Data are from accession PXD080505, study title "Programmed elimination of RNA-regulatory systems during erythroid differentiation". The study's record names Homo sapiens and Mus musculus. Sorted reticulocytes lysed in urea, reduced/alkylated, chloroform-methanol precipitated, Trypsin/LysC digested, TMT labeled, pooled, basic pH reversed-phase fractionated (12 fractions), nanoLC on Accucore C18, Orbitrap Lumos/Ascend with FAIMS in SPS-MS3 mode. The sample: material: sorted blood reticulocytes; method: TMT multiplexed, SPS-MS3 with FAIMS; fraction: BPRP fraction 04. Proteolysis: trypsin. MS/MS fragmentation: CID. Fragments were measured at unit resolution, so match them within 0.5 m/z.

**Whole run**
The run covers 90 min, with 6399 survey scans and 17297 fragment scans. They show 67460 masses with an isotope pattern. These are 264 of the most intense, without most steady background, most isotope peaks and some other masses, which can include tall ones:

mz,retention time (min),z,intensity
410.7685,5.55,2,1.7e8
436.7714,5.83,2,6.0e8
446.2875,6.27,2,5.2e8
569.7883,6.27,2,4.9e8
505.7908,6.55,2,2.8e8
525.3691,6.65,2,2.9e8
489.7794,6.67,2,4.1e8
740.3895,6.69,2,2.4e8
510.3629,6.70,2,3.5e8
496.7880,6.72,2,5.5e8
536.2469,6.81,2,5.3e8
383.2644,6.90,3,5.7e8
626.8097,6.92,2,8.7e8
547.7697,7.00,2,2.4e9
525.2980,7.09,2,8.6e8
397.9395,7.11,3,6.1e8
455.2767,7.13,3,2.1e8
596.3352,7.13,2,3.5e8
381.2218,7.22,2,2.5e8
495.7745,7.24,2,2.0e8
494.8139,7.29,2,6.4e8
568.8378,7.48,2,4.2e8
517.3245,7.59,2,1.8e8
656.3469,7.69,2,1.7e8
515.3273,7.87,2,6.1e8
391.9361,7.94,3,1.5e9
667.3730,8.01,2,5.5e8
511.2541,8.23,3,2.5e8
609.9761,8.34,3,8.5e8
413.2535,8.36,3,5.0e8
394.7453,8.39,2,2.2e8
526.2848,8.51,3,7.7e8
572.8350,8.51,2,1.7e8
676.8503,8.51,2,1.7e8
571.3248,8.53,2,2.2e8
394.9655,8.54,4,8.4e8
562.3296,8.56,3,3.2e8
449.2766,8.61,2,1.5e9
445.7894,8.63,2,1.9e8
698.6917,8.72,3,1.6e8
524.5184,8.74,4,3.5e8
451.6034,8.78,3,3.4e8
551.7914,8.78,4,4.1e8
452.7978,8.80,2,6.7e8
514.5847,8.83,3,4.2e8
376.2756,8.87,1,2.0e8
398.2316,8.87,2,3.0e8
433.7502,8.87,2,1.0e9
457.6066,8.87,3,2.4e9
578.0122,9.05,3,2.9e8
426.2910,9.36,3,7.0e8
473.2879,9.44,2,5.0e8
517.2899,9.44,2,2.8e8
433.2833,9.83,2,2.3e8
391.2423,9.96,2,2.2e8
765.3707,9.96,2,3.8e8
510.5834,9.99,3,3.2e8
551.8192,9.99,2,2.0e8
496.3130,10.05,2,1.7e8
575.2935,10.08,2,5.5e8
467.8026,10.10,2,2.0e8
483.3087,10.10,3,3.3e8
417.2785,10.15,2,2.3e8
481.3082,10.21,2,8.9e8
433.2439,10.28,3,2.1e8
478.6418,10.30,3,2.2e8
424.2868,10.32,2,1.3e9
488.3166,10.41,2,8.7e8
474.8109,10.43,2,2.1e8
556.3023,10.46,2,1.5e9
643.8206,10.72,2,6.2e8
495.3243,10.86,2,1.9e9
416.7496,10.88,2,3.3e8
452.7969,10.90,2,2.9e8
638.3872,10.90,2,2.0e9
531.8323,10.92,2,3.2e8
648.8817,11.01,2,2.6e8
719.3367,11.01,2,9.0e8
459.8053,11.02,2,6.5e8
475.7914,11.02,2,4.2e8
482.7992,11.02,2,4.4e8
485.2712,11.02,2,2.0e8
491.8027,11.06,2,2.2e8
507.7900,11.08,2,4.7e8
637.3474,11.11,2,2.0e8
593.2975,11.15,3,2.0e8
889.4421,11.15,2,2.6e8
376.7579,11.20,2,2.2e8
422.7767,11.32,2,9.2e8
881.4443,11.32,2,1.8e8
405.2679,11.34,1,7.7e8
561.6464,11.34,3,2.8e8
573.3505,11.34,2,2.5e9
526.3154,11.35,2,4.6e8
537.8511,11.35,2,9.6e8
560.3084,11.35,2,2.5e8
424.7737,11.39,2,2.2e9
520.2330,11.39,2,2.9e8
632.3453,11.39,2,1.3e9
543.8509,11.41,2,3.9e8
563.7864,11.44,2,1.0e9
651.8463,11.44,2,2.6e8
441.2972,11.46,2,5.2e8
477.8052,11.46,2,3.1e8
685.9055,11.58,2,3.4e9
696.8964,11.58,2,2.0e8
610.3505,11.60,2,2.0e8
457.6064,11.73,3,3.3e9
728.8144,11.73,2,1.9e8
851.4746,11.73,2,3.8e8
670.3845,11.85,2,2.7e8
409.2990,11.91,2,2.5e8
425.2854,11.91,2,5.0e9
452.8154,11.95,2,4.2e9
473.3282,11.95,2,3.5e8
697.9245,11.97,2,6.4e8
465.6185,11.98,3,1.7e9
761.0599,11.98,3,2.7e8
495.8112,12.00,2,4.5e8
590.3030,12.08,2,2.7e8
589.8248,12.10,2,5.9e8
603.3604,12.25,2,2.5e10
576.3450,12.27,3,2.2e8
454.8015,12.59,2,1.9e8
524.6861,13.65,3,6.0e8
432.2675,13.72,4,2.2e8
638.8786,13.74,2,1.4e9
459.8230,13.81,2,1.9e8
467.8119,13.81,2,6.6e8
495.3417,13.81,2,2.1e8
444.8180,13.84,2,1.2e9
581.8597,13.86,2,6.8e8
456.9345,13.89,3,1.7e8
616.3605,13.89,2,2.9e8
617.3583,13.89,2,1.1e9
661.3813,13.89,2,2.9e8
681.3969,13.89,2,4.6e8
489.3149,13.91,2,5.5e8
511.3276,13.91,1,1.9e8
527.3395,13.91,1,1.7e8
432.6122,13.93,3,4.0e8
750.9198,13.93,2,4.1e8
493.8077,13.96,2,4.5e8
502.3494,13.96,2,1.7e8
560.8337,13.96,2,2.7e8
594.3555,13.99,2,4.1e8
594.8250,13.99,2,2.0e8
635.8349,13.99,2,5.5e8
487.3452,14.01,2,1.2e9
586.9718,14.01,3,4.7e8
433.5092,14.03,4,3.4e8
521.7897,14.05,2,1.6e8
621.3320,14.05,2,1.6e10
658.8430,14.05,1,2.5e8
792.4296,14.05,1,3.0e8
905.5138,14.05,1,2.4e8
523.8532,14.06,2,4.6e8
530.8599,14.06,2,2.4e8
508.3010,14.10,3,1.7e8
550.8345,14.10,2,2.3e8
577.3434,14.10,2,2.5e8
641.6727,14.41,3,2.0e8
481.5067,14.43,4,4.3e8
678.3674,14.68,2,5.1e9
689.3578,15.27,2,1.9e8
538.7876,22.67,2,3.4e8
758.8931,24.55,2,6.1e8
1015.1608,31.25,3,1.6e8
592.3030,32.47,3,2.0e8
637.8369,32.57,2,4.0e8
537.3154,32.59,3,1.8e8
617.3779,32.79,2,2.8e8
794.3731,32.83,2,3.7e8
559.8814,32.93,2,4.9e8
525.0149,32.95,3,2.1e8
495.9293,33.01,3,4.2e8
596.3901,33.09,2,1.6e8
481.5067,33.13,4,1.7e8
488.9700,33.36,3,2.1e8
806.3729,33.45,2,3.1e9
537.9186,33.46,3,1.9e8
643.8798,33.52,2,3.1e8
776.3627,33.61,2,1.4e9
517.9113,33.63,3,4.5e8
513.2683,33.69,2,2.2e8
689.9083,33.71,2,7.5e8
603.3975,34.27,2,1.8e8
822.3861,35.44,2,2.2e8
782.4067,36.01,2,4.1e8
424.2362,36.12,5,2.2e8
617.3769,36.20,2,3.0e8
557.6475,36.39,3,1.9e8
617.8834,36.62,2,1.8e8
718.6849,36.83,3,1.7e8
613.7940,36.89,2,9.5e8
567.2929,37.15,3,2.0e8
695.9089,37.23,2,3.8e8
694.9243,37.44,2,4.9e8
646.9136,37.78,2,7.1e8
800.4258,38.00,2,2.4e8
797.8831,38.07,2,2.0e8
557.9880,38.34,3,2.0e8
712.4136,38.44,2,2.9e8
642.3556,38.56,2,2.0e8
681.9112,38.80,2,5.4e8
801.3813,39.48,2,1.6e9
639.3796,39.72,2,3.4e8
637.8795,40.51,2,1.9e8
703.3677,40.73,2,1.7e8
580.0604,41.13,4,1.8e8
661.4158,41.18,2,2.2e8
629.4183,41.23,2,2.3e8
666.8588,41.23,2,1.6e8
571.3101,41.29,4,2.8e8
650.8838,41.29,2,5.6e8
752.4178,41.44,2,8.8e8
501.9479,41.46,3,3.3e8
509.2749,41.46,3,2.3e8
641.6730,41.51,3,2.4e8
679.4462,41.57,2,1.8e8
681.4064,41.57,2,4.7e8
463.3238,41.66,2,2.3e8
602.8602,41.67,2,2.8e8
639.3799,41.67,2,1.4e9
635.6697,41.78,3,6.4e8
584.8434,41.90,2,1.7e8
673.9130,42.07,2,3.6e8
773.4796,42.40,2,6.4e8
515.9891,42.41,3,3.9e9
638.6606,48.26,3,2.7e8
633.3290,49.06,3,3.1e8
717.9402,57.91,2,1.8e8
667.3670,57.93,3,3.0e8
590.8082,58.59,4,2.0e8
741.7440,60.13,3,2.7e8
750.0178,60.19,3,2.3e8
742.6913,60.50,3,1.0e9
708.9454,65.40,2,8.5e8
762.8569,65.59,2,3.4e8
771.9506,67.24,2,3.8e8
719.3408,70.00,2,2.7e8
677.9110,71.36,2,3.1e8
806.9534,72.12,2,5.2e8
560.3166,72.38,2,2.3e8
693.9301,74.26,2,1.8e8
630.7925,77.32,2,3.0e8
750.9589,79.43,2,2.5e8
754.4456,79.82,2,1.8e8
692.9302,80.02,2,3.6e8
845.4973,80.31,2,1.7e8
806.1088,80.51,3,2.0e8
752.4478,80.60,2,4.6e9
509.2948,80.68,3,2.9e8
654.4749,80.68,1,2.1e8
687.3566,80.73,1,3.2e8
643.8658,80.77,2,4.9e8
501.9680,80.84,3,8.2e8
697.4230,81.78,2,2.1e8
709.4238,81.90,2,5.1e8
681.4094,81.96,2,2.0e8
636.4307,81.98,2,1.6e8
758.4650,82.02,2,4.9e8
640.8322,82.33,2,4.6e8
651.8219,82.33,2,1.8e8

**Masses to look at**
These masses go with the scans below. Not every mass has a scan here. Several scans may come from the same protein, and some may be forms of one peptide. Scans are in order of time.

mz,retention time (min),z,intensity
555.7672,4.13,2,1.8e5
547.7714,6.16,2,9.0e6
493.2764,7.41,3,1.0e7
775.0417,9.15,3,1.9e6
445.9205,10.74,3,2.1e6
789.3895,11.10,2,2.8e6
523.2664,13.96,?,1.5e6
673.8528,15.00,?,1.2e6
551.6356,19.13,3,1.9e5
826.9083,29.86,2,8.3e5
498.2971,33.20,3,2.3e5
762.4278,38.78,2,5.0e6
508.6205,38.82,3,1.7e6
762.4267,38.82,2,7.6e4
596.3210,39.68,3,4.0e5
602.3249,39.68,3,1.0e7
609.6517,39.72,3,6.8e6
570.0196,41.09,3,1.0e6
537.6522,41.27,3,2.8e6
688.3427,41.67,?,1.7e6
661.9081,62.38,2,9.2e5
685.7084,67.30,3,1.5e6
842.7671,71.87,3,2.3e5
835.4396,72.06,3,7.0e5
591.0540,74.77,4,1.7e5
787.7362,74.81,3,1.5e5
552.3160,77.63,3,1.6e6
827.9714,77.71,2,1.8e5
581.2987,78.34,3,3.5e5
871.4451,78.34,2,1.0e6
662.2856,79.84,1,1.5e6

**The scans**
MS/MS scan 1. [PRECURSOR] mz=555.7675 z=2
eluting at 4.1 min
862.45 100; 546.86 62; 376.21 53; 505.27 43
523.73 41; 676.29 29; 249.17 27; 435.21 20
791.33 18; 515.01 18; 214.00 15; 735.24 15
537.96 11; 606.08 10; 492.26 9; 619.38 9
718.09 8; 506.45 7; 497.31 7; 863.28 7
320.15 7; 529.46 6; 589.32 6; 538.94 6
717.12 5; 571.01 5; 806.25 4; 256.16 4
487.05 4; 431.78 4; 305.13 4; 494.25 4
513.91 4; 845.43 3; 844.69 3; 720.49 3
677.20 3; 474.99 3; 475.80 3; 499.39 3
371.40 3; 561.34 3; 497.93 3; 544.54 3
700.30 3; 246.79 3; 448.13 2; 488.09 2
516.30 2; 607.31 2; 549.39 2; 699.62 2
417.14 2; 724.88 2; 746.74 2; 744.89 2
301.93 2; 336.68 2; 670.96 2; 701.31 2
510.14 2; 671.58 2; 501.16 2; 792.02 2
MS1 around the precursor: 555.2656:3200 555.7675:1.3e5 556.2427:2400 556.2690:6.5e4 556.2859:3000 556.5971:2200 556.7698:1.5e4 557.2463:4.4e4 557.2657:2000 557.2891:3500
Plausible peptides:
  TM(ox)ADGNEK(tmt) (confidence 99%)
From: 14-3-3 protein eta (Ywhah, P68510)
Peak identities: {"b2": 249.17, "b3": 320.15, "y1": 376.21, "b4-18": 417.14, "b4": 435.21, "b5": 492.26, "y2": 505.27, "y2+i": 506.45, "prec-18^2": 546.86, "b6": 606.08, "y3": 619.38, "y4": 676.29, "y4+i": 677.20, "b7": 735.24, "y5": 791.33, "y6-17": 845.43, "y6": 862.45, "y6+i": 863.28}

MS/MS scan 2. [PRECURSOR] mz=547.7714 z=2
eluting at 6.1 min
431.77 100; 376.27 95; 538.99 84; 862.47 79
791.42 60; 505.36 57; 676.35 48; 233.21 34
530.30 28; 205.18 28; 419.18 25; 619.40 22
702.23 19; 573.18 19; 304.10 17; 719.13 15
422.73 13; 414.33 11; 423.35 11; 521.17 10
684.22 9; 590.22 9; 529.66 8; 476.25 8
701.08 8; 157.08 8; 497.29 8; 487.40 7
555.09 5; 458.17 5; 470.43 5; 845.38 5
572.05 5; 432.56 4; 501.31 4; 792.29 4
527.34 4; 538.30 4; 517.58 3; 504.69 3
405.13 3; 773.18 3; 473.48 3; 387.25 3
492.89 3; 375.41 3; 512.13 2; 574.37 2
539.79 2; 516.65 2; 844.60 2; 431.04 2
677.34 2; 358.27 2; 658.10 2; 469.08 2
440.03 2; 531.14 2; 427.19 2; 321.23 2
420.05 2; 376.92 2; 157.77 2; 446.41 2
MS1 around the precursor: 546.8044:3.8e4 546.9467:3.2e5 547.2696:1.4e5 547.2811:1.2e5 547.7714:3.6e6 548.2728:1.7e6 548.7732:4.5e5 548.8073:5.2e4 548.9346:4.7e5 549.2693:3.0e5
Compared with scan 1, the neutral mass is about 15.99 Da lighter. Recurring here: that scan's y1, y2, y3, y4, y5 and y6. Shifted by that mass: that scan's b2 to 233.21, b3 to 304.10, b4 to 419.18, b5 to 476.25, b6 to 590.22.
Plausible peptides:
  TMADGNEK(tmt) (confidence 99%)
From: 14-3-3 protein eta (Ywhah, P68510)
Peak identities: {"a2": 205.18, "b2": 233.21, "b3": 304.10, "y1-18": 358.27, "y1": 376.27, "b4": 419.18, "b4+i": 420.05, "y6-18^2": 422.73, "y6^2": 431.77, "b5-18": 458.17, "b5": 476.25, "y2-18": 487.40, "y7^2": 497.29, "y2": 505.36, "prec-18^2": 538.99, "b6-17": 573.18, "b6-17+i": 574.37, "b6": 590.22, "y3": 619.40, "y4": 676.35, "y4+i": 677.34, "b7-17": 702.23, "b7": 719.13, "y5": 791.42, "y5+i": 792.29, "y6-17": 845.38, "y6": 862.47}

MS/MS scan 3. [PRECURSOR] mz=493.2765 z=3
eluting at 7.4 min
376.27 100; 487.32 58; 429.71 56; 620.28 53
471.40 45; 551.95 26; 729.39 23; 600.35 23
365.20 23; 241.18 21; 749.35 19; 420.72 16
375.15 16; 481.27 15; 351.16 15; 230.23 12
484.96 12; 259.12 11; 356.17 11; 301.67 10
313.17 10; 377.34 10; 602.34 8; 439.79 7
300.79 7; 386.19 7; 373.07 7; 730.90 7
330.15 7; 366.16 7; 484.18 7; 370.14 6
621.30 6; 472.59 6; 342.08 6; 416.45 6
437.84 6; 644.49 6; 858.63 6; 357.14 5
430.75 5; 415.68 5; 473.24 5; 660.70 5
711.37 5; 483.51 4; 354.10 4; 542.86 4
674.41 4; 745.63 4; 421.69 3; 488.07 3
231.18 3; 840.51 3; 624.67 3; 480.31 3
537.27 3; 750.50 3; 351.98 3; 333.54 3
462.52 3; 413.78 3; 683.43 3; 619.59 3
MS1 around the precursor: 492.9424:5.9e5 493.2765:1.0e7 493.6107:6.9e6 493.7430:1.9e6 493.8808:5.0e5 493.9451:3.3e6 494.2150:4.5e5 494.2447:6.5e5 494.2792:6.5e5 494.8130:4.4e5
Plausible peptides:
  (tmt)-M(ox)C(cam)LVEIE(-h2o)K(tmt) (confidence 90%)
From: NADH-ubiquinone oxidoreductase 75 kDa subunit, mitochondrial (Ndufs1, Q91VD9)
Peak identities: {"y4-18^2": 356.17, "y4^2": 365.20, "b4^2": 375.15, "y1": 376.27, "y1+i": 377.34, "y6^2": 471.40, "y2": 487.32, "b2": 537.27, "b7^2": 551.95, "y3": 600.35, "y4": 729.39, "b4": 749.35, "b4+i": 750.50}

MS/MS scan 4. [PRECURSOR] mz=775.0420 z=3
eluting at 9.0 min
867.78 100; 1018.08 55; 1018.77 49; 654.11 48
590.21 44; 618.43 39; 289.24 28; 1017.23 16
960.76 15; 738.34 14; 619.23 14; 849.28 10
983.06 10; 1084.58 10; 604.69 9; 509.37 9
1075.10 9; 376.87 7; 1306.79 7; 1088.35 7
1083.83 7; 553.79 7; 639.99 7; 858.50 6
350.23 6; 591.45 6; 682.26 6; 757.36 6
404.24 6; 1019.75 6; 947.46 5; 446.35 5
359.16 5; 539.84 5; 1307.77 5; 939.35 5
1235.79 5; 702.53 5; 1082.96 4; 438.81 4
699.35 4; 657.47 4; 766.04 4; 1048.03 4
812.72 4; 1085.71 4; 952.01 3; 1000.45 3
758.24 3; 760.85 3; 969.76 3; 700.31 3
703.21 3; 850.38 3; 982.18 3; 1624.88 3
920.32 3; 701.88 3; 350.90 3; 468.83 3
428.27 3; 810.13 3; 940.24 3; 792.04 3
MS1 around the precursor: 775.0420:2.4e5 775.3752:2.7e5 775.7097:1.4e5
Plausible peptides:
  (tmt)-ESPRPPAAAEAPAGSDGEDGGR (confidence 99%)
From: La-related protein 1 (Larp1, Q6ZQ58)
Peak identities: {"y3": 289.24, "b4^2": 350.23, "b1": 359.16, "y4": 404.24, "b2-18": 428.27, "b2": 446.35, "y11^2": 509.37, "b9^2": 553.79, "y6": 590.21, "b10^2": 618.43, "b11^2": 654.11, "b4-17": 682.26, "b4": 699.35, "b12^2": 702.53, "b13^2": 738.34, "b15^2": 810.13, "y9": 849.28, "y9+i": 850.38, "b16^2": 867.78, "y10": 920.32, "y20^2": 939.35, "b7-17": 947.46, "b18^2": 960.76, "y21^2": 983.06, "y11": 1017.23, "b19^2": 1018.08, "b21^2": 1075.10, "y12": 1088.35, "b10": 1235.79, "b11": 1306.79, "b11+i": 1307.77}

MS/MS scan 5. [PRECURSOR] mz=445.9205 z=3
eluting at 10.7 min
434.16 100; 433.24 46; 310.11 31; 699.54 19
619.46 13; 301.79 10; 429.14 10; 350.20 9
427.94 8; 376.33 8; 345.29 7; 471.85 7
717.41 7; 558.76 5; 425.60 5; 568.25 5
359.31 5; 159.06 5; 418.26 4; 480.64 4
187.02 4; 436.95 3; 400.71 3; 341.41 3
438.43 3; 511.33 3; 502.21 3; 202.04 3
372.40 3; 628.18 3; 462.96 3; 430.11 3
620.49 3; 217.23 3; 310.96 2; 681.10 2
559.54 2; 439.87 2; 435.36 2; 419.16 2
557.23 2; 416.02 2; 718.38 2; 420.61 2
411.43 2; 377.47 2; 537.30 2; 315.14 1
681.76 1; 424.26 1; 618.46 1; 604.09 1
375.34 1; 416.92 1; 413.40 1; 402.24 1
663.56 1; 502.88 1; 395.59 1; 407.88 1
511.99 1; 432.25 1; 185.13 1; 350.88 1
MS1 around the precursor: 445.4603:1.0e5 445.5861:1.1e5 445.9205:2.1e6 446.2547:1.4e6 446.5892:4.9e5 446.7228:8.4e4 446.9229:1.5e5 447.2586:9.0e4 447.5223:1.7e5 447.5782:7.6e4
Plausible peptides:
  (tmt)-DSWVWGK(tmt) (confidence 98%)
From: E3 ubiquitin-protein ligase HERC2 (HERC2, O95714, Homo sapiens)
Peak identities: {"immonium W": 159.06, "y3^2 or b3^2": 310.11, "b1": 345.29, "b4-18^2": 350.20, "y1": 376.33, "y1+i": 377.47, "y2": 433.24, "y3": 619.46, "y3+i": 620.49, "b4": 717.41, "b4+i": 718.38}

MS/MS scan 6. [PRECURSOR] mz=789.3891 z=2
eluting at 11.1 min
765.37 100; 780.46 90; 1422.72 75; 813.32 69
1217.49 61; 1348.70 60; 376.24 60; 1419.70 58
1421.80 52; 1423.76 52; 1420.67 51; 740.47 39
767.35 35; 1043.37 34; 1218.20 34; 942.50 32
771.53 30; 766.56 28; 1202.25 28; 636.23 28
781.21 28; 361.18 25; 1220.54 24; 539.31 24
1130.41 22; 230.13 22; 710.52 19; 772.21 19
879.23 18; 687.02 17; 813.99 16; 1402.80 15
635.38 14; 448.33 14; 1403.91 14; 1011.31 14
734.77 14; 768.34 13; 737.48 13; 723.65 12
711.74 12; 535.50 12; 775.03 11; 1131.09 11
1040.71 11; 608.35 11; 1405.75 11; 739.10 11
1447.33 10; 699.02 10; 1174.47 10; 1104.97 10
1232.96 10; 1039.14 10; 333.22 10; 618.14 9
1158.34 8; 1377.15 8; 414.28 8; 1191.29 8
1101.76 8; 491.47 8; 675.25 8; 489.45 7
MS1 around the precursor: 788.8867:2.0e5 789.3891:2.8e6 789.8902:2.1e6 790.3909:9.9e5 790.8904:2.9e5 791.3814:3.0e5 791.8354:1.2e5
Plausible peptides:
  (tmt)-MSSTENC(cam)YK(tmt) (confidence 99%)
From: Gamma-tubulin complex component 3 (Tubgcp3, P58854)
Peak identities: {"a1": 333.22, "b1": 361.18, "y1": 376.24, "y2": 539.31, "b4": 636.23, "b5": 765.37, "b5+i": 766.56, "prec-18^2": 780.46, "y4": 813.32, "b6": 879.23, "y5": 942.50, "y6": 1043.37, "y7": 1130.41, "a8": 1174.47, "y8": 1217.49}

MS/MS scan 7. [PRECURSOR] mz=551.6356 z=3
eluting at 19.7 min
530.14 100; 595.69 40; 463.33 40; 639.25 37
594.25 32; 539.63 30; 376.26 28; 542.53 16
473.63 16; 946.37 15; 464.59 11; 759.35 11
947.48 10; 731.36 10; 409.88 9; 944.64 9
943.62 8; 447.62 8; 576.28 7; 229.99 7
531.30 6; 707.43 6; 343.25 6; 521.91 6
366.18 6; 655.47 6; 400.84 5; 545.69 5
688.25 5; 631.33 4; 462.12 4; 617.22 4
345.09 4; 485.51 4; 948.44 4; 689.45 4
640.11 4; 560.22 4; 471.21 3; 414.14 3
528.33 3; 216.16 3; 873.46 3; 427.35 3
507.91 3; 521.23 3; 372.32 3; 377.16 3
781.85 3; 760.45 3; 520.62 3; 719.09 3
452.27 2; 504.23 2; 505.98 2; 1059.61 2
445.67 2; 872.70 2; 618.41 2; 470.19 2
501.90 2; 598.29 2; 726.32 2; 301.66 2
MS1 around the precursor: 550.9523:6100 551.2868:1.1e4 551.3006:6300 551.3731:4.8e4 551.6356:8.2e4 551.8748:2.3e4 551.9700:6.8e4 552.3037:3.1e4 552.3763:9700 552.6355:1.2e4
Plausible peptides:
  (tmt)-SPSTESQLMSK(tmt) (confidence 99%)
From: Beta-adducin (Add2, Q9QYB8)
Peak identities: {"b5^2": 366.18, "y1": 376.26, "y1+i": 377.16, "b6^2": 409.88, "b2": 414.14, "y2": 463.33, "b7-18^2": 464.59, "b7^2": 473.63, "b8^2": 530.14, "y3-18": 576.28, "y3": 594.25, "b9^2": 595.69, "b10^2": 639.25, "y4": 707.43, "b5": 731.36, "b7": 946.37, "b7+i": 947.48, "b8": 1059.61}

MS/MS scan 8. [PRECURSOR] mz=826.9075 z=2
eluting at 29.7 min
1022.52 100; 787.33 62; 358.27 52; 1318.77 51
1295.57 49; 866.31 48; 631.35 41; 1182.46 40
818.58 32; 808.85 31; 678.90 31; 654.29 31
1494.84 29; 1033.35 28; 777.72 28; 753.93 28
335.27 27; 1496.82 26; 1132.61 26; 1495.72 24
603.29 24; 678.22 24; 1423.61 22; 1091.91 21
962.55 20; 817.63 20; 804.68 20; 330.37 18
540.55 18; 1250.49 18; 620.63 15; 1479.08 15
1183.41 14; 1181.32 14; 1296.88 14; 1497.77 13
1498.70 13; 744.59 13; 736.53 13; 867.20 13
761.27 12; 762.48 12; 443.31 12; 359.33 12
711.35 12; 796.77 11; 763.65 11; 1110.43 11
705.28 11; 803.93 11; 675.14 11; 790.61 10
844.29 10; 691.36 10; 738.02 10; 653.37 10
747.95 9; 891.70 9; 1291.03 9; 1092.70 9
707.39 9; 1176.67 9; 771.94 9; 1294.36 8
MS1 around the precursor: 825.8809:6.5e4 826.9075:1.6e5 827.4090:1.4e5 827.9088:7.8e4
Plausible peptides:
  (tmt)-QLC(cam)PYAAVGEC(cam)R (confidence 99%)
From: E3 ubiquitin-protein ligase makorin-1 (Mkrn1, Q9QXP6)
Peak identities: {"a1": 330.37, "y2": 335.27, "b1": 358.27, "b1+i": 359.33, "a2": 443.31, "y5-17 or a3": 603.29, "b3": 631.35, "y6": 691.36, "b4-17": 711.35, "b6": 962.55, "y9": 1022.52, "b8": 1132.61, "y10": 1182.46, "y10+i": 1183.41, "y11": 1295.57, "b10": 1318.77}

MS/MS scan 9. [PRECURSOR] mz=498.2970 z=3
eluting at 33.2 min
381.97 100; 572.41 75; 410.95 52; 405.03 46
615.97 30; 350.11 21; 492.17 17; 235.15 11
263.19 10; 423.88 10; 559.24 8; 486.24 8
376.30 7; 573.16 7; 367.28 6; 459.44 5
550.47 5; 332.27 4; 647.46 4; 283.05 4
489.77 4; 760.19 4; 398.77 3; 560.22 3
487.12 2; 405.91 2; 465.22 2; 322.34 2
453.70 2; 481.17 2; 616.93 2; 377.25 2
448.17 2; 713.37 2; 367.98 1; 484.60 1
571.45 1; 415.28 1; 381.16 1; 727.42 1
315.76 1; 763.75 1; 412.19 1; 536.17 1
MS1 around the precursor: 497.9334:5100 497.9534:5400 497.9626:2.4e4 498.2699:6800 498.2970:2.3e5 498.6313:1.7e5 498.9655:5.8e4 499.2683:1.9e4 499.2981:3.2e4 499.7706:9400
Plausible peptides:
  DFSPEALK(tmt)K(tmt) (confidence 99%)
From: Eukaryotic translation initiation factor 3 subunit H (Eif3h, Q91WK2)
Peak identities: {"a2": 235.15, "b2": 263.19, "b3-18": 332.27, "b3": 350.11, "y2^2": 367.28, "y1": 376.30, "y1+i": 377.25, "y6^3": 381.97, "y7^3": 410.95, "y3^2": 423.88, "y4^2": 459.44, "b8-18^2": 550.47, "y6^2": 572.41, "y7^2": 615.97, "b6": 647.46, "b7": 760.19}

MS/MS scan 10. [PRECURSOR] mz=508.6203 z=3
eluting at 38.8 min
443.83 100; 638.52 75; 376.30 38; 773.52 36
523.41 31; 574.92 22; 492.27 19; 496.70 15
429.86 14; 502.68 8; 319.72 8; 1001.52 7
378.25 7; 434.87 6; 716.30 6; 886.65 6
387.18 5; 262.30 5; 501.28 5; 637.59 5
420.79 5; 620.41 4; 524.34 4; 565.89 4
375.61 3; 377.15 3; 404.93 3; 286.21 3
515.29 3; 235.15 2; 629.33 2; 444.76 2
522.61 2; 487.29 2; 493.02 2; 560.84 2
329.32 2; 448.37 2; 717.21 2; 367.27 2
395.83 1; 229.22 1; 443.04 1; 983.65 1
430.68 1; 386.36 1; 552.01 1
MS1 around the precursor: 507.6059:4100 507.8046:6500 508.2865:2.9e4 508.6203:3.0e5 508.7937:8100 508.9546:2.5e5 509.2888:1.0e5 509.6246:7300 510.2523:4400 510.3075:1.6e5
Plausible peptides:
  (tmt)-VGEGGSGIDFK(tmt) (confidence 99%)
From: E3 ubiquitin-protein ligase HUWE1 (Huwe1, Q7TMY8)
Peak identities: {"y2^2": 262.30, "y3^2": 319.72, "y1": 376.30, "y1+i": 377.15, "b7-18^2": 378.25, "b7^2": 387.18, "y5^2": 404.93, "b8-18^2": 434.87, "b8^2": 443.83, "b9-18^2": 492.27, "y8-18^2 or y8-17^2": 496.70, "b9^2": 501.28, "b3": 515.29, "y2": 523.41, "y2+i": 524.34, "b10-18^2": 565.89, "b10^2": 574.92, "y3-18": 620.41, "b5": 629.33, "y3": 638.52, "b6": 716.30, "b6+i": 717.21, "b7": 773.52, "b8": 886.65, "b9": 1001.52}

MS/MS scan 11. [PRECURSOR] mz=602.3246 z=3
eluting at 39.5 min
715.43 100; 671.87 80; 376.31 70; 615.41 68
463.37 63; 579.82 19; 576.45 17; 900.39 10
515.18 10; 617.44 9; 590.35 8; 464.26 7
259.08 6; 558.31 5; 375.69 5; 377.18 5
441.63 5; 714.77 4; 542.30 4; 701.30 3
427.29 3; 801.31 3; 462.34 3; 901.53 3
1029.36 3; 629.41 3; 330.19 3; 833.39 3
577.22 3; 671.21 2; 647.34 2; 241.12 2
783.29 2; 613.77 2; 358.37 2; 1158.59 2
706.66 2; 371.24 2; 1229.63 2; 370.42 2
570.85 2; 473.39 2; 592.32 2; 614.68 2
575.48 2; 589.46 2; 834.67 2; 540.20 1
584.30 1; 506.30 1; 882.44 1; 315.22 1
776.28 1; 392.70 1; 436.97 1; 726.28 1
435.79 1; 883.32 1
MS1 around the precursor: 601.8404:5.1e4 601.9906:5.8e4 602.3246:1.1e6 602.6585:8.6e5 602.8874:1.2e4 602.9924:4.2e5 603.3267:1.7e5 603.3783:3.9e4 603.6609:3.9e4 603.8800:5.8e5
Plausible peptides:
  (tmt)-EEEPSVEEALSK(tmt) (confidence 99%)
From: Beta-adducin (Add2, Q9QYB8)
Peak identities: {"y1-18": 358.37, "y1": 376.31, "y1+i": 377.18, "y2": 463.37, "y2+i": 464.26, "b7^2": 515.18, "y3-18": 558.31, "y3": 576.45, "b8^2": 579.82, "b9^2": 615.41, "b3": 617.44, "y4-18": 629.41, "y4": 647.34, "b10^2": 671.87, "b11^2": 715.43, "b5-18": 783.29, "b5": 801.31, "b6": 900.39, "b6+i": 901.53, "b7": 1029.36, "b8": 1158.59, "b9": 1229.63}

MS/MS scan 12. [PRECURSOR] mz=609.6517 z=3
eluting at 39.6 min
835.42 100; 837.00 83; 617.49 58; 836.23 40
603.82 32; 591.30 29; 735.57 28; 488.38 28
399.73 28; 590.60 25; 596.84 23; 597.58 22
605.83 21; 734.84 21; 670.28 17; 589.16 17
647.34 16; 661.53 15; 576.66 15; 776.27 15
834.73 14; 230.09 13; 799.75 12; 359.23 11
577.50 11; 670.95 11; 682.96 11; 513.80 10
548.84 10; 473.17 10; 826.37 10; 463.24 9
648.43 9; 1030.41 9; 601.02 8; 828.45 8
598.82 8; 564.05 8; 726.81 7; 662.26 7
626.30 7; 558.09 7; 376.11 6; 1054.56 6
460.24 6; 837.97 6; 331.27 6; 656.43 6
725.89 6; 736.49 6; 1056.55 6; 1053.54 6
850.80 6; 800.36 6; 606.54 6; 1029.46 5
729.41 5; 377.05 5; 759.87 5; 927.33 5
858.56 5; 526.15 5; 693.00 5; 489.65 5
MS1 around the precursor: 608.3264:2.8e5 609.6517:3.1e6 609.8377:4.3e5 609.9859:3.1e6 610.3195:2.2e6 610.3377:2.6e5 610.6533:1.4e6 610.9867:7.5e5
Relative to scan 11, this peptide measures about 21.98 Da heavier. Recurring here: that scan's b3, b7, y2, y3 and y4. Shifted by that mass, divided by the ion's charge: scan 11's b10^2 to 682.96.
Plausible peptides:
  (tmt)-EEEPSVEEALSK(tmt), carrying a sodium ion in place of a proton (+21.982 Da) at an undetermined site (confidence 90%)
From: Beta-adducin (Add2, Q9QYB8)
Peak identities: {"a1": 331.27, "b1": 359.23, "y2": 463.24, "b2": 488.38, "y7^2": 513.80, "y3": 576.66, "prec-18^3": 603.82, "y9^2": 605.83, "b3": 617.49, "y4": 647.34, "y10-18^2": 661.53, "y10^2": 670.28, "b10^2": 682.96, "y11^2": 734.84, "b7": 1029.46}

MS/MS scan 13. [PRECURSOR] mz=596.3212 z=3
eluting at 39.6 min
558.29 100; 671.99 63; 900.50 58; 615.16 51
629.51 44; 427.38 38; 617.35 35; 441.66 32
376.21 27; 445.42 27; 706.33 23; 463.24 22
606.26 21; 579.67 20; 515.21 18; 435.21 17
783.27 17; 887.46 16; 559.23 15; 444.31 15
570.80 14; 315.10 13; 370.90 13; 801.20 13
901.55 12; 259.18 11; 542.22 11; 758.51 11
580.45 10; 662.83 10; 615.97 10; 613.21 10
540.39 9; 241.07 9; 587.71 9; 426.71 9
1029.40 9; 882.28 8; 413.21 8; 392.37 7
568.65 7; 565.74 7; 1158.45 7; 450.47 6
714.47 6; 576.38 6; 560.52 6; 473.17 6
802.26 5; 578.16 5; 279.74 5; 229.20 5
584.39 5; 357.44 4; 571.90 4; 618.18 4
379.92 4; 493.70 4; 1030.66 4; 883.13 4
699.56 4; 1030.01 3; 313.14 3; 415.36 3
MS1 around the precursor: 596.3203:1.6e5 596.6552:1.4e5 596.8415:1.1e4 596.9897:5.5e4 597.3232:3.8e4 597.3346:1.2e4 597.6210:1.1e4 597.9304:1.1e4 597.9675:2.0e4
Compared with scan 11, the neutral mass is about 18.01 Da lighter. Recurring here: scan 11's b6, b7, b7^2, b8, b8^2, b9^2, b10^2 and y1. Shifted by that mass: that scan's y2 to 445.42, y3 to 558.29, y4 to 629.51.
Plausible peptides:
  (tmt)-EEEPSVEEALS(-h2o)K(tmt) (confidence 90%)
From: Beta-adducin (Add2, Q9QYB8)
Peak identities: {"y3^2": 279.74, "y1": 376.21, "y5^2": 379.92, "y2-18": 427.38, "y6-18^2": 435.21, "b6-18^2": 441.66, "y6^2": 444.31, "y2": 445.42, "y7^2": 493.70, "b7^2": 515.21, "y3-18": 540.39, "y3": 558.29, "y3+i": 559.23, "b8-18^2": 570.80, "b8^2": 579.67, "b9-18^2": 606.26, "b9^2": 615.16, "b3": 617.35, "b3+i": 618.18, "y4": 629.51, "b10-18^2": 662.83, "b10^2": 671.99, "b4": 714.47, "y5": 758.51, "b5-18": 783.27, "b5": 801.20, "b5+i": 802.26, "y6": 887.46, "b6": 900.50, "b6+i": 901.55, "b7": 1029.40, "b8": 1158.45}

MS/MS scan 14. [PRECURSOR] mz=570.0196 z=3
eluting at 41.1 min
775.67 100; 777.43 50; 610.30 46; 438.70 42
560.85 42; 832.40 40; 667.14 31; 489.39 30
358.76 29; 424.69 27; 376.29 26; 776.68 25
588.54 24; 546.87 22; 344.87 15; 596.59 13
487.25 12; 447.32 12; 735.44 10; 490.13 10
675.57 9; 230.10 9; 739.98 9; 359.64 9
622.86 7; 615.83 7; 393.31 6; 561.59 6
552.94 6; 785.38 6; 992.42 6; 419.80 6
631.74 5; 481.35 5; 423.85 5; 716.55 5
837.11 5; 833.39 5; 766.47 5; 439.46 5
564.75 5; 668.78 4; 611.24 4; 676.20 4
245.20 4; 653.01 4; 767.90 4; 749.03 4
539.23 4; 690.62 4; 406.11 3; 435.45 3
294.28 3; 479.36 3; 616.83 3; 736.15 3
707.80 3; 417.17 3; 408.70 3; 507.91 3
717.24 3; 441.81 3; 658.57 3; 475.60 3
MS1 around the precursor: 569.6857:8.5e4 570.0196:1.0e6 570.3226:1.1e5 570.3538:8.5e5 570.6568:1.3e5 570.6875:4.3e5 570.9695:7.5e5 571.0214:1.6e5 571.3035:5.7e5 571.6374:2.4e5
Plausible peptides:
  (tmt)-K(tmt)EC(cam)PFVIK(tmt) (confidence 99%)
From: E3 ubiquitin-protein ligase HUWE1 (Huwe1, Q7TMY8)
Peak identities: {"b2^2": 358.76, "y1": 376.29, "b3^2": 438.70, "b4^2": 487.25, "y2": 489.39, "b5^2": 560.85, "y3": 588.54, "b6^2": 610.30, "b7^2": 667.14, "b2": 716.55, "y4": 735.44, "y5": 832.40, "y5+i": 833.39}

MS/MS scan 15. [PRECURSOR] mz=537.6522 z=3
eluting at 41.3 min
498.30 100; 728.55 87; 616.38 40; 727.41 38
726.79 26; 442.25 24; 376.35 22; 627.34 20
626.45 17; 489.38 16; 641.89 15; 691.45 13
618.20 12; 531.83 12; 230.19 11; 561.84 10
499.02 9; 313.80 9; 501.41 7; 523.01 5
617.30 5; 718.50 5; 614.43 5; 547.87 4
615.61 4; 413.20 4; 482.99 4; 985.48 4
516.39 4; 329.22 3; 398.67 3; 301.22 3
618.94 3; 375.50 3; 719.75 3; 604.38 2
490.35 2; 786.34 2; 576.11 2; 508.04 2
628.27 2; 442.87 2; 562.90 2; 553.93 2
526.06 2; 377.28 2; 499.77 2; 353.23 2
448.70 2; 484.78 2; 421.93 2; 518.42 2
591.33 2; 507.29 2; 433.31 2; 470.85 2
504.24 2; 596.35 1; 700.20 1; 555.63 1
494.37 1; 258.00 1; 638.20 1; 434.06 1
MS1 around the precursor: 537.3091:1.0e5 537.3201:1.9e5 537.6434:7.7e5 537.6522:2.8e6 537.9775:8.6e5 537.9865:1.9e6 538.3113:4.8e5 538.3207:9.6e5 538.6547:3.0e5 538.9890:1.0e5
Plausible peptides:
  (tmt)-AISLNPC(cam)HLK(tmt) (confidence 99%)
From: WD and tetratricopeptide repeats protein 1 (Wdtc1, Q80ZK9)
Peak identities: {"b1": 301.22, "y3^2": 313.80, "y1": 376.35, "y1+i": 377.28, "y5^2": 442.25, "y2": 489.38, "y2+i": 490.35, "b3": 501.41, "prec-18^3": 531.83, "b8^2": 561.84, "b4": 614.43, "b9^2": 618.20, "y3": 626.45, "b5": 728.55, "b7": 985.48}

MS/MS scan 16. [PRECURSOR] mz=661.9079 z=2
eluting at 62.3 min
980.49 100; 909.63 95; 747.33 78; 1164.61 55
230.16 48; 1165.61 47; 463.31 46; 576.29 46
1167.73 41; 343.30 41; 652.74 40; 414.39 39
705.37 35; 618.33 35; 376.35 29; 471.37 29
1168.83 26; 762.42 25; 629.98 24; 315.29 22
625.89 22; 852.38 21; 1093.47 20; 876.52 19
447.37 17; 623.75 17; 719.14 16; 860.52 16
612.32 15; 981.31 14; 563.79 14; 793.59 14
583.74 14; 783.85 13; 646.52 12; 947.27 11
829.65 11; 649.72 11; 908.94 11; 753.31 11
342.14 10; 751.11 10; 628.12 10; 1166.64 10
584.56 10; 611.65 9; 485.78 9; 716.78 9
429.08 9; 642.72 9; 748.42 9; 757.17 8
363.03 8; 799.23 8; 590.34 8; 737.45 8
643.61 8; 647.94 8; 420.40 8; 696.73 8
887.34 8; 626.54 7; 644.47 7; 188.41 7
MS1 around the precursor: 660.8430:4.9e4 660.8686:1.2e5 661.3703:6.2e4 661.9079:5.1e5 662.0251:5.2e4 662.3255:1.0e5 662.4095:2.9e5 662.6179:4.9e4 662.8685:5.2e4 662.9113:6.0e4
Plausible peptides:
  (tmt)-LAGFELSK(tmt) (confidence 99%)
From: Mixed lineage kinase domain-like protein (Mlkl, Q9D2Y4)
Peak identities: {"a1": 315.29, "b1": 343.30, "y1": 376.35, "b2": 414.39, "y2": 463.31, "b3": 471.37, "y3": 576.29, "b4": 618.33, "prec-18^2": 652.74, "y4": 705.37, "b5": 747.33, "b5+i": 748.42, "y5": 852.38, "b6": 860.52, "y6": 909.63, "y7": 980.49, "y7+i": 981.31}

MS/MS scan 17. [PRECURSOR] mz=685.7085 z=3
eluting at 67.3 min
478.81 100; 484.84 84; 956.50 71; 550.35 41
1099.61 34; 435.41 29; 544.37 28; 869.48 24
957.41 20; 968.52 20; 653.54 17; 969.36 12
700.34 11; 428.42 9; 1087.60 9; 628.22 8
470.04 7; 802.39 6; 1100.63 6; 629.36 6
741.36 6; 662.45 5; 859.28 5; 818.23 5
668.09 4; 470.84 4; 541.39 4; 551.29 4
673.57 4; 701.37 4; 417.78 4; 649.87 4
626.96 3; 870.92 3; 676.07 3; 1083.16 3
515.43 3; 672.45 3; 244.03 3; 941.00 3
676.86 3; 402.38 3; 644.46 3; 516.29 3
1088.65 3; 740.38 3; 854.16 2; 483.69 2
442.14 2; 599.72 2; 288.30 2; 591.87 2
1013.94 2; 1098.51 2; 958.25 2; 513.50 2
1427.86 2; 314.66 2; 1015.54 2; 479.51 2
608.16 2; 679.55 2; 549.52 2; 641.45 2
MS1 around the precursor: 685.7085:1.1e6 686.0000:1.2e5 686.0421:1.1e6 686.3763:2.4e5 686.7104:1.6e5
Plausible peptides:
  (tmt)-VVPTNEVMPGGETLNLR (confidence 99%)
From: Intermembrane lipid transfer protein VPS13A (Vps13a, Q5H8C4)
Peak identities: {"y2": 288.30, "y3": 402.38, "b2": 428.42, "b6^2": 435.41, "y9^2": 478.81, "b7^2": 484.84, "y4": 515.43, "y10^2": 544.37, "b8^2": 550.35, "b5": 740.38, "y7": 802.39, "b6": 869.48, "b16^2": 941.00, "y9": 956.50, "y9+i": 957.41, "b7": 968.52, "b7+i": 969.36, "y10": 1087.60, "y10+i": 1088.65, "b8": 1099.61, "b8+i": 1100.63}

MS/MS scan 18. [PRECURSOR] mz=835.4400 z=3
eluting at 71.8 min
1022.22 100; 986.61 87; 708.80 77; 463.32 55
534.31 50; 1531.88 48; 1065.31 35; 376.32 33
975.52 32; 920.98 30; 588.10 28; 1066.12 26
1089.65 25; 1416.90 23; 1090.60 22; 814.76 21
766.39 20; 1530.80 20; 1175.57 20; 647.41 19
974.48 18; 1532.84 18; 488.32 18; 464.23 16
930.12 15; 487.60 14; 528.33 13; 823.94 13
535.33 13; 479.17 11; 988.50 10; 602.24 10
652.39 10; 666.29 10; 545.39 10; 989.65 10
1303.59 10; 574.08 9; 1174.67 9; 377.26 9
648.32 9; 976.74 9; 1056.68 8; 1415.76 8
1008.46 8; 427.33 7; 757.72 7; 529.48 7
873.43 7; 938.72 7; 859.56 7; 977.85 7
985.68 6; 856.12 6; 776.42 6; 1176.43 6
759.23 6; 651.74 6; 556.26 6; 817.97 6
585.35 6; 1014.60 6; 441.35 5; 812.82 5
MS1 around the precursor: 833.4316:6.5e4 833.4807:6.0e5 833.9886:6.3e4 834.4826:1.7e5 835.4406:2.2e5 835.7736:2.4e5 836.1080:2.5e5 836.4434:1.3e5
Plausible peptides:
  (tmt)-GQLGSSNDWQLDPTELASK(tmt) (confidence 99%)
From: Kynurenine--oxoglutarate transaminase 1 (Kyat1, Q8BTY1)
Peak identities: {"y1": 376.32, "y1+i": 377.26, "y2": 463.32, "y2+i": 464.23, "b3": 528.33, "y3": 534.31, "y3+i": 535.33, "y8^2": 545.39, "b4": 585.35, "b9^2": 588.10, "y9^2": 602.24, "y4": 647.41, "y4+i": 648.32, "b10^2": 651.74, "y10^2": 666.29, "b11^2": 708.80, "y5": 776.42, "b13^2": 814.76, "b14-18^2": 856.12, "y6-18": 859.56, "y7": 974.48, "b8": 988.50, "b18^2": 1065.31, "y8": 1089.65, "y8+i": 1090.60, "b9": 1174.67, "b11": 1415.76, "b12": 1530.80}

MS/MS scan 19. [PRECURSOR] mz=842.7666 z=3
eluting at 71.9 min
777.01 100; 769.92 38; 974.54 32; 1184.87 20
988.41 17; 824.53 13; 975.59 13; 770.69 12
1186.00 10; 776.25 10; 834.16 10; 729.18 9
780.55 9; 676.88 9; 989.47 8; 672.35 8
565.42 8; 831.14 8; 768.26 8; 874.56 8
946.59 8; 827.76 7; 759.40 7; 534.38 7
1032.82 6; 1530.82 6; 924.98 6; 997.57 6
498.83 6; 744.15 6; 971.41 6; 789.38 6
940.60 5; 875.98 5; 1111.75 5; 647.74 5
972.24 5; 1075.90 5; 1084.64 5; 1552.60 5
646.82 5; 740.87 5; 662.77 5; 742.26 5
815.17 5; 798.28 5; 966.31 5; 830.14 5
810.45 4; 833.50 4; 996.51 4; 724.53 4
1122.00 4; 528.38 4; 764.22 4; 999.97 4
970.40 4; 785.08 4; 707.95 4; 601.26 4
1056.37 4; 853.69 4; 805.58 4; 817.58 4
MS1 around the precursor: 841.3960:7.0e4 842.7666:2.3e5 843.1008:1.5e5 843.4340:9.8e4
Against scan 18, this peptide measures about 21.98 Da heavier. Shared peaks include that scan's b3, b8, y3 and y7. Moved by the same mass, divided by the ion's charge: scan 18's b12 to 1552.60, y10^2 to 676.88.
Plausible peptides:
  (tmt)-GQLGSSNDWQLDPTELASK(tmt), carrying a sodium ion in place of a proton (+21.982 Da) at an undetermined site (confidence 90%)
From: Kynurenine--oxoglutarate transaminase 1 (Kyat1, Q8BTY1)
Peak identities: {"b3": 528.38, "y3": 534.38, "b5": 672.35, "y10^2": 676.88, "y11^2": 769.92, "b12^2": 777.01, "b15^2": 940.60, "y7": 974.54, "y7+i": 975.59, "b8": 988.41, "b8+i": 989.47, "y16^2": 999.97, "b12": 1552.60}

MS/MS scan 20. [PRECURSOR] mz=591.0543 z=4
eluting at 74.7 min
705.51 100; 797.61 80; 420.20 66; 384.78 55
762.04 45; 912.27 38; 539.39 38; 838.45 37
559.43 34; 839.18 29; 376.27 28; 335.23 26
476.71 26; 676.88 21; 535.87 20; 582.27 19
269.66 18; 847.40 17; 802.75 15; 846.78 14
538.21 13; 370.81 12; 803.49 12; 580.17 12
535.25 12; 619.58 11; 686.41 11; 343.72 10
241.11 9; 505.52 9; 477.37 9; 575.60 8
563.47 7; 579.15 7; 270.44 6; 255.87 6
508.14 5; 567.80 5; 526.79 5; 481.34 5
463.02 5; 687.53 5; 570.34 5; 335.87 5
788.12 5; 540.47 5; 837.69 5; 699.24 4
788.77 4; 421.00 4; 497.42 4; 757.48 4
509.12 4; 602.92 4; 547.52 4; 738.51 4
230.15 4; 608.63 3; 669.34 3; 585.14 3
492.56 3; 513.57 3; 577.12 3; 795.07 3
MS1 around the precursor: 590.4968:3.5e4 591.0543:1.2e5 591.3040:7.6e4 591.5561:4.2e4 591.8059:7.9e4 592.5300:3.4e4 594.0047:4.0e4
Plausible peptides:
  (tmt)-NHGMVALGDTVEEAFYK(tmt) + a sodium ion in place of a proton (+21.982 Da) (site open) (confidence 90%)
From: Beta-adducin (Add2, Q9QYB8)
Peak identities: {"b2^2": 241.11, "b3^2": 269.66, "b4^2": 335.23, "y3^2": 343.72, "y1": 376.27, "b5^2": 384.78, "b6^2": 420.20, "b7^2": 476.71, "b2": 481.34, "b8^2": 505.52, "b3": 538.21, "y2": 539.39, "y2+i": 540.47, "y9^2": 676.88, "y3": 686.41, "y3+i": 687.53, "y10^2": 705.51, "b12^2": 738.51, "y4": 757.48, "y11^2": 762.04, "y12^2": 797.61, "b13^2": 802.75, "b14^2": 838.45, "y13^2": 847.40, "y14^2 or b15^2": 912.27}

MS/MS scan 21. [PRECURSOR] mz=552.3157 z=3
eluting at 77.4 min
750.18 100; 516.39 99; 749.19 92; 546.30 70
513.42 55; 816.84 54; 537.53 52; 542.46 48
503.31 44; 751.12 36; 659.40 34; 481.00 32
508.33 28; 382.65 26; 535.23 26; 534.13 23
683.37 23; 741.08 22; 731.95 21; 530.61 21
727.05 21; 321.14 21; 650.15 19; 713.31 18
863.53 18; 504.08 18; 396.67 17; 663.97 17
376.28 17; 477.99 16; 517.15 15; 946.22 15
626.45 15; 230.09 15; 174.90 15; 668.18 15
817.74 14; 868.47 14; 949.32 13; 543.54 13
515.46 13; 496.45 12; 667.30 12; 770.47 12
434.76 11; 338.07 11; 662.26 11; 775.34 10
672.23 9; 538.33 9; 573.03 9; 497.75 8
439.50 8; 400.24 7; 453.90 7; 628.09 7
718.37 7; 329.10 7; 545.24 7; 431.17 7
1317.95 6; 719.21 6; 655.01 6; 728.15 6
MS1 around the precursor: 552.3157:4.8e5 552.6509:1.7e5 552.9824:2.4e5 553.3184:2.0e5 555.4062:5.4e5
Plausible peptides:
  (tmt)-VALIGSPVDLTYR and a sodium ion in place of a proton (+21.982 Da), position not fixed by the fragments (confidence 90%)
From: NADH-ubiquinone oxidoreductase 75 kDa subunit, mitochondrial (Ndufs1, Q91VD9)
Peak identities: {"y1": 174.90, "y2-17": 321.14, "b1": 329.10, "y2": 338.07, "b2": 400.24, "b3": 513.42, "y9^2": 515.46, "y4-17": 535.23, "prec-18^3": 546.30, "b4": 626.45, "y11^2": 628.09, "y12-18^2": 655.01, "b11^2": 659.40, "y12^2": 663.97, "y5-17": 672.23, "b5": 683.37, "b12-18^2": 731.95, "b12^2": 741.08, "b6": 770.47, "b11": 1317.95}

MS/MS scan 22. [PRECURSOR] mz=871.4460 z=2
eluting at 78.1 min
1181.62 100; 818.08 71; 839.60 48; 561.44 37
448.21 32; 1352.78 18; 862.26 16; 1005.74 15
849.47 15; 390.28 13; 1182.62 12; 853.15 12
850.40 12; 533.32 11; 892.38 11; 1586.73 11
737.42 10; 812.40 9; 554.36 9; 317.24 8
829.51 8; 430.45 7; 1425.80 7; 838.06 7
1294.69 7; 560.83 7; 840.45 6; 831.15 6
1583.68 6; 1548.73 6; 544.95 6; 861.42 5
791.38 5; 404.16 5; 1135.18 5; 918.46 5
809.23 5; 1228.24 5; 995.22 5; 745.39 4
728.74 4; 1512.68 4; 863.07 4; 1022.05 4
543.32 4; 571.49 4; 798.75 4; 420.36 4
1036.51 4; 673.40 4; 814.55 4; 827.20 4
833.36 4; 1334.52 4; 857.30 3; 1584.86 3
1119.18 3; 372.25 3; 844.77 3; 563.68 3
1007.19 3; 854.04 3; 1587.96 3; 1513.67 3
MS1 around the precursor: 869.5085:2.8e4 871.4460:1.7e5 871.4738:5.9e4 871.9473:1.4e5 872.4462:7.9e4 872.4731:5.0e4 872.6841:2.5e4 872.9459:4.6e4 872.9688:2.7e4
Plausible peptides:
  (tmt)-SMIPSFITMDQSR (confidence 99%)
From: Gamma-tubulin complex component 3 (Tubgcp3, P58854)
Peak identities: {"b1": 317.24, "y3-18": 372.25, "y3": 390.28, "a2": 420.36, "b2": 448.21, "a3": 533.32, "b3": 561.44, "y6": 737.42, "b5": 745.39, "y7-17": 833.36, "prec-18^2": 862.26, "b6": 892.38, "b7": 1005.74, "y10": 1181.62, "y10+i": 1182.62, "y11": 1294.69, "b10": 1352.78, "y12": 1425.80}

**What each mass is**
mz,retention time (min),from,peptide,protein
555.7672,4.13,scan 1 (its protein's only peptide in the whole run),TM(ox)ADGNEK(tmt),Ywhah (rests on one peptide)
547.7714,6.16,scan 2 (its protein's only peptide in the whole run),TMADGNEK(tmt),Ywhah (rests on one peptide)
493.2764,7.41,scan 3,(tmt)-M(ox)C(cam)LVEIE(-h2o)K(tmt),Ndufs1
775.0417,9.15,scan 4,(tmt)-ESPRPPAAAEAPAGSDGEDGGR,Larp1
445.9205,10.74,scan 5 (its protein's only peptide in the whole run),(tmt)-DSWVWGK(tmt),HERC2 (rests on one peptide)
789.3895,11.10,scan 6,(tmt)-MSSTENC(cam)YK(tmt),Tubgcp3
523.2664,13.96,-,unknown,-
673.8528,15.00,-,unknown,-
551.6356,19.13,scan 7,(tmt)-SPSTESQLMSK(tmt),Add2
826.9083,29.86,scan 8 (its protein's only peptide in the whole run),(tmt)-QLC(cam)PYAAVGEC(cam)R,Mkrn1 (rests on one peptide)
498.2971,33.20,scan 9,DFSPEALK(tmt)K(tmt),Eif3h
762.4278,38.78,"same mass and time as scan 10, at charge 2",(tmt)-VGEGGSGIDFK(tmt),Huwe1
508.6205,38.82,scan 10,(tmt)-VGEGGSGIDFK(tmt),Huwe1
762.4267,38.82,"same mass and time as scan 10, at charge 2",(tmt)-VGEGGSGIDFK(tmt),Huwe1
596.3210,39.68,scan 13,(tmt)-EEEPSVEEALS(-h2o)K(tmt),Add2
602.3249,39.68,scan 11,(tmt)-EEEPSVEEALSK(tmt),Add2
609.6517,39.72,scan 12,"(tmt)-EEEPSVEEALSK(tmt) and a sodium ion in place of a proton (+21.982 Da), position not fixed by the fragments",Add2
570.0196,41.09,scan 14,(tmt)-K(tmt)EC(cam)PFVIK(tmt),Huwe1
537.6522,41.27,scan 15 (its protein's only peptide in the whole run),(tmt)-AISLNPC(cam)HLK(tmt),Wdtc1 (rests on one peptide)
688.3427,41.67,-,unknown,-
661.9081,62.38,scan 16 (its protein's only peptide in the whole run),(tmt)-LAGFELSK(tmt),Mlkl (rests on one peptide)
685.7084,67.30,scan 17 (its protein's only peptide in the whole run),(tmt)-VVPTNEVMPGGETLNLR,Vps13a (rests on one peptide)
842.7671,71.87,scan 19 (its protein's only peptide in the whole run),(tmt)-GQLGSSNDWQLDPTELASK(tmt) with a sodium ion in place of a proton (+21.982 Da) (unlocalised),Kyat1 (rests on one peptide)
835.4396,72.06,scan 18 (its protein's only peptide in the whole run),(tmt)-GQLGSSNDWQLDPTELASK(tmt),Kyat1 (rests on one peptide)
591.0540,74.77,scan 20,"(tmt)-NHGMVALGDTVEEAFYK(tmt) plus a sodium ion in place of a proton (+21.982 Da), site not determined",Add2
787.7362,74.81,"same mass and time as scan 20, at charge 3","(tmt)-NHGMVALGDTVEEAFYK(tmt) and a sodium ion in place of a proton (+21.982 Da), position not fixed by the fragments",Add2
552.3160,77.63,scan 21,"(tmt)-VALIGSPVDLTYR and a sodium ion in place of a proton (+21.982 Da), position not fixed by the fragments",Ndufs1
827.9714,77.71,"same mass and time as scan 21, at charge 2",(tmt)-VALIGSPVDLTYR with a sodium ion in place of a proton (+21.982 Da); the site is not settled,Ndufs1
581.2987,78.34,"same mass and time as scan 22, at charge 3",(tmt)-SMIPSFITMDQSR,Tubgcp3
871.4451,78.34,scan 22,(tmt)-SMIPSFITMDQSR,Tubgcp3
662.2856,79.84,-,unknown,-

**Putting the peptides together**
- Scans 3 and 21: 2 peptides of NADH-ubiquinone oxidoreductase 75 kDa subunit, mitochondrial (Ndufs1, Q91VD9). These scans cover residues 77-84 and 429-441 of its 727 residues.
- Scans 6 and 22: 2 peptides of Gamma-tubulin complex component 3 (Tubgcp3, P58854). These scans cover residues 266-274 and 467-479 of its 905 residues.
- Scans 7, 11, 12, 13 and 20: 3 peptides of Beta-adducin (Add2, Q9QYB8). These scans cover residues 289-305, 530-540 and 652-663 of its 725 residues.
- Scans 10 and 14: 2 peptides of E3 ubiquitin-protein ligase HUWE1 (Huwe1, Q7TMY8). These scans cover residues 469-476 and 3561-3571 of its 4377 residues.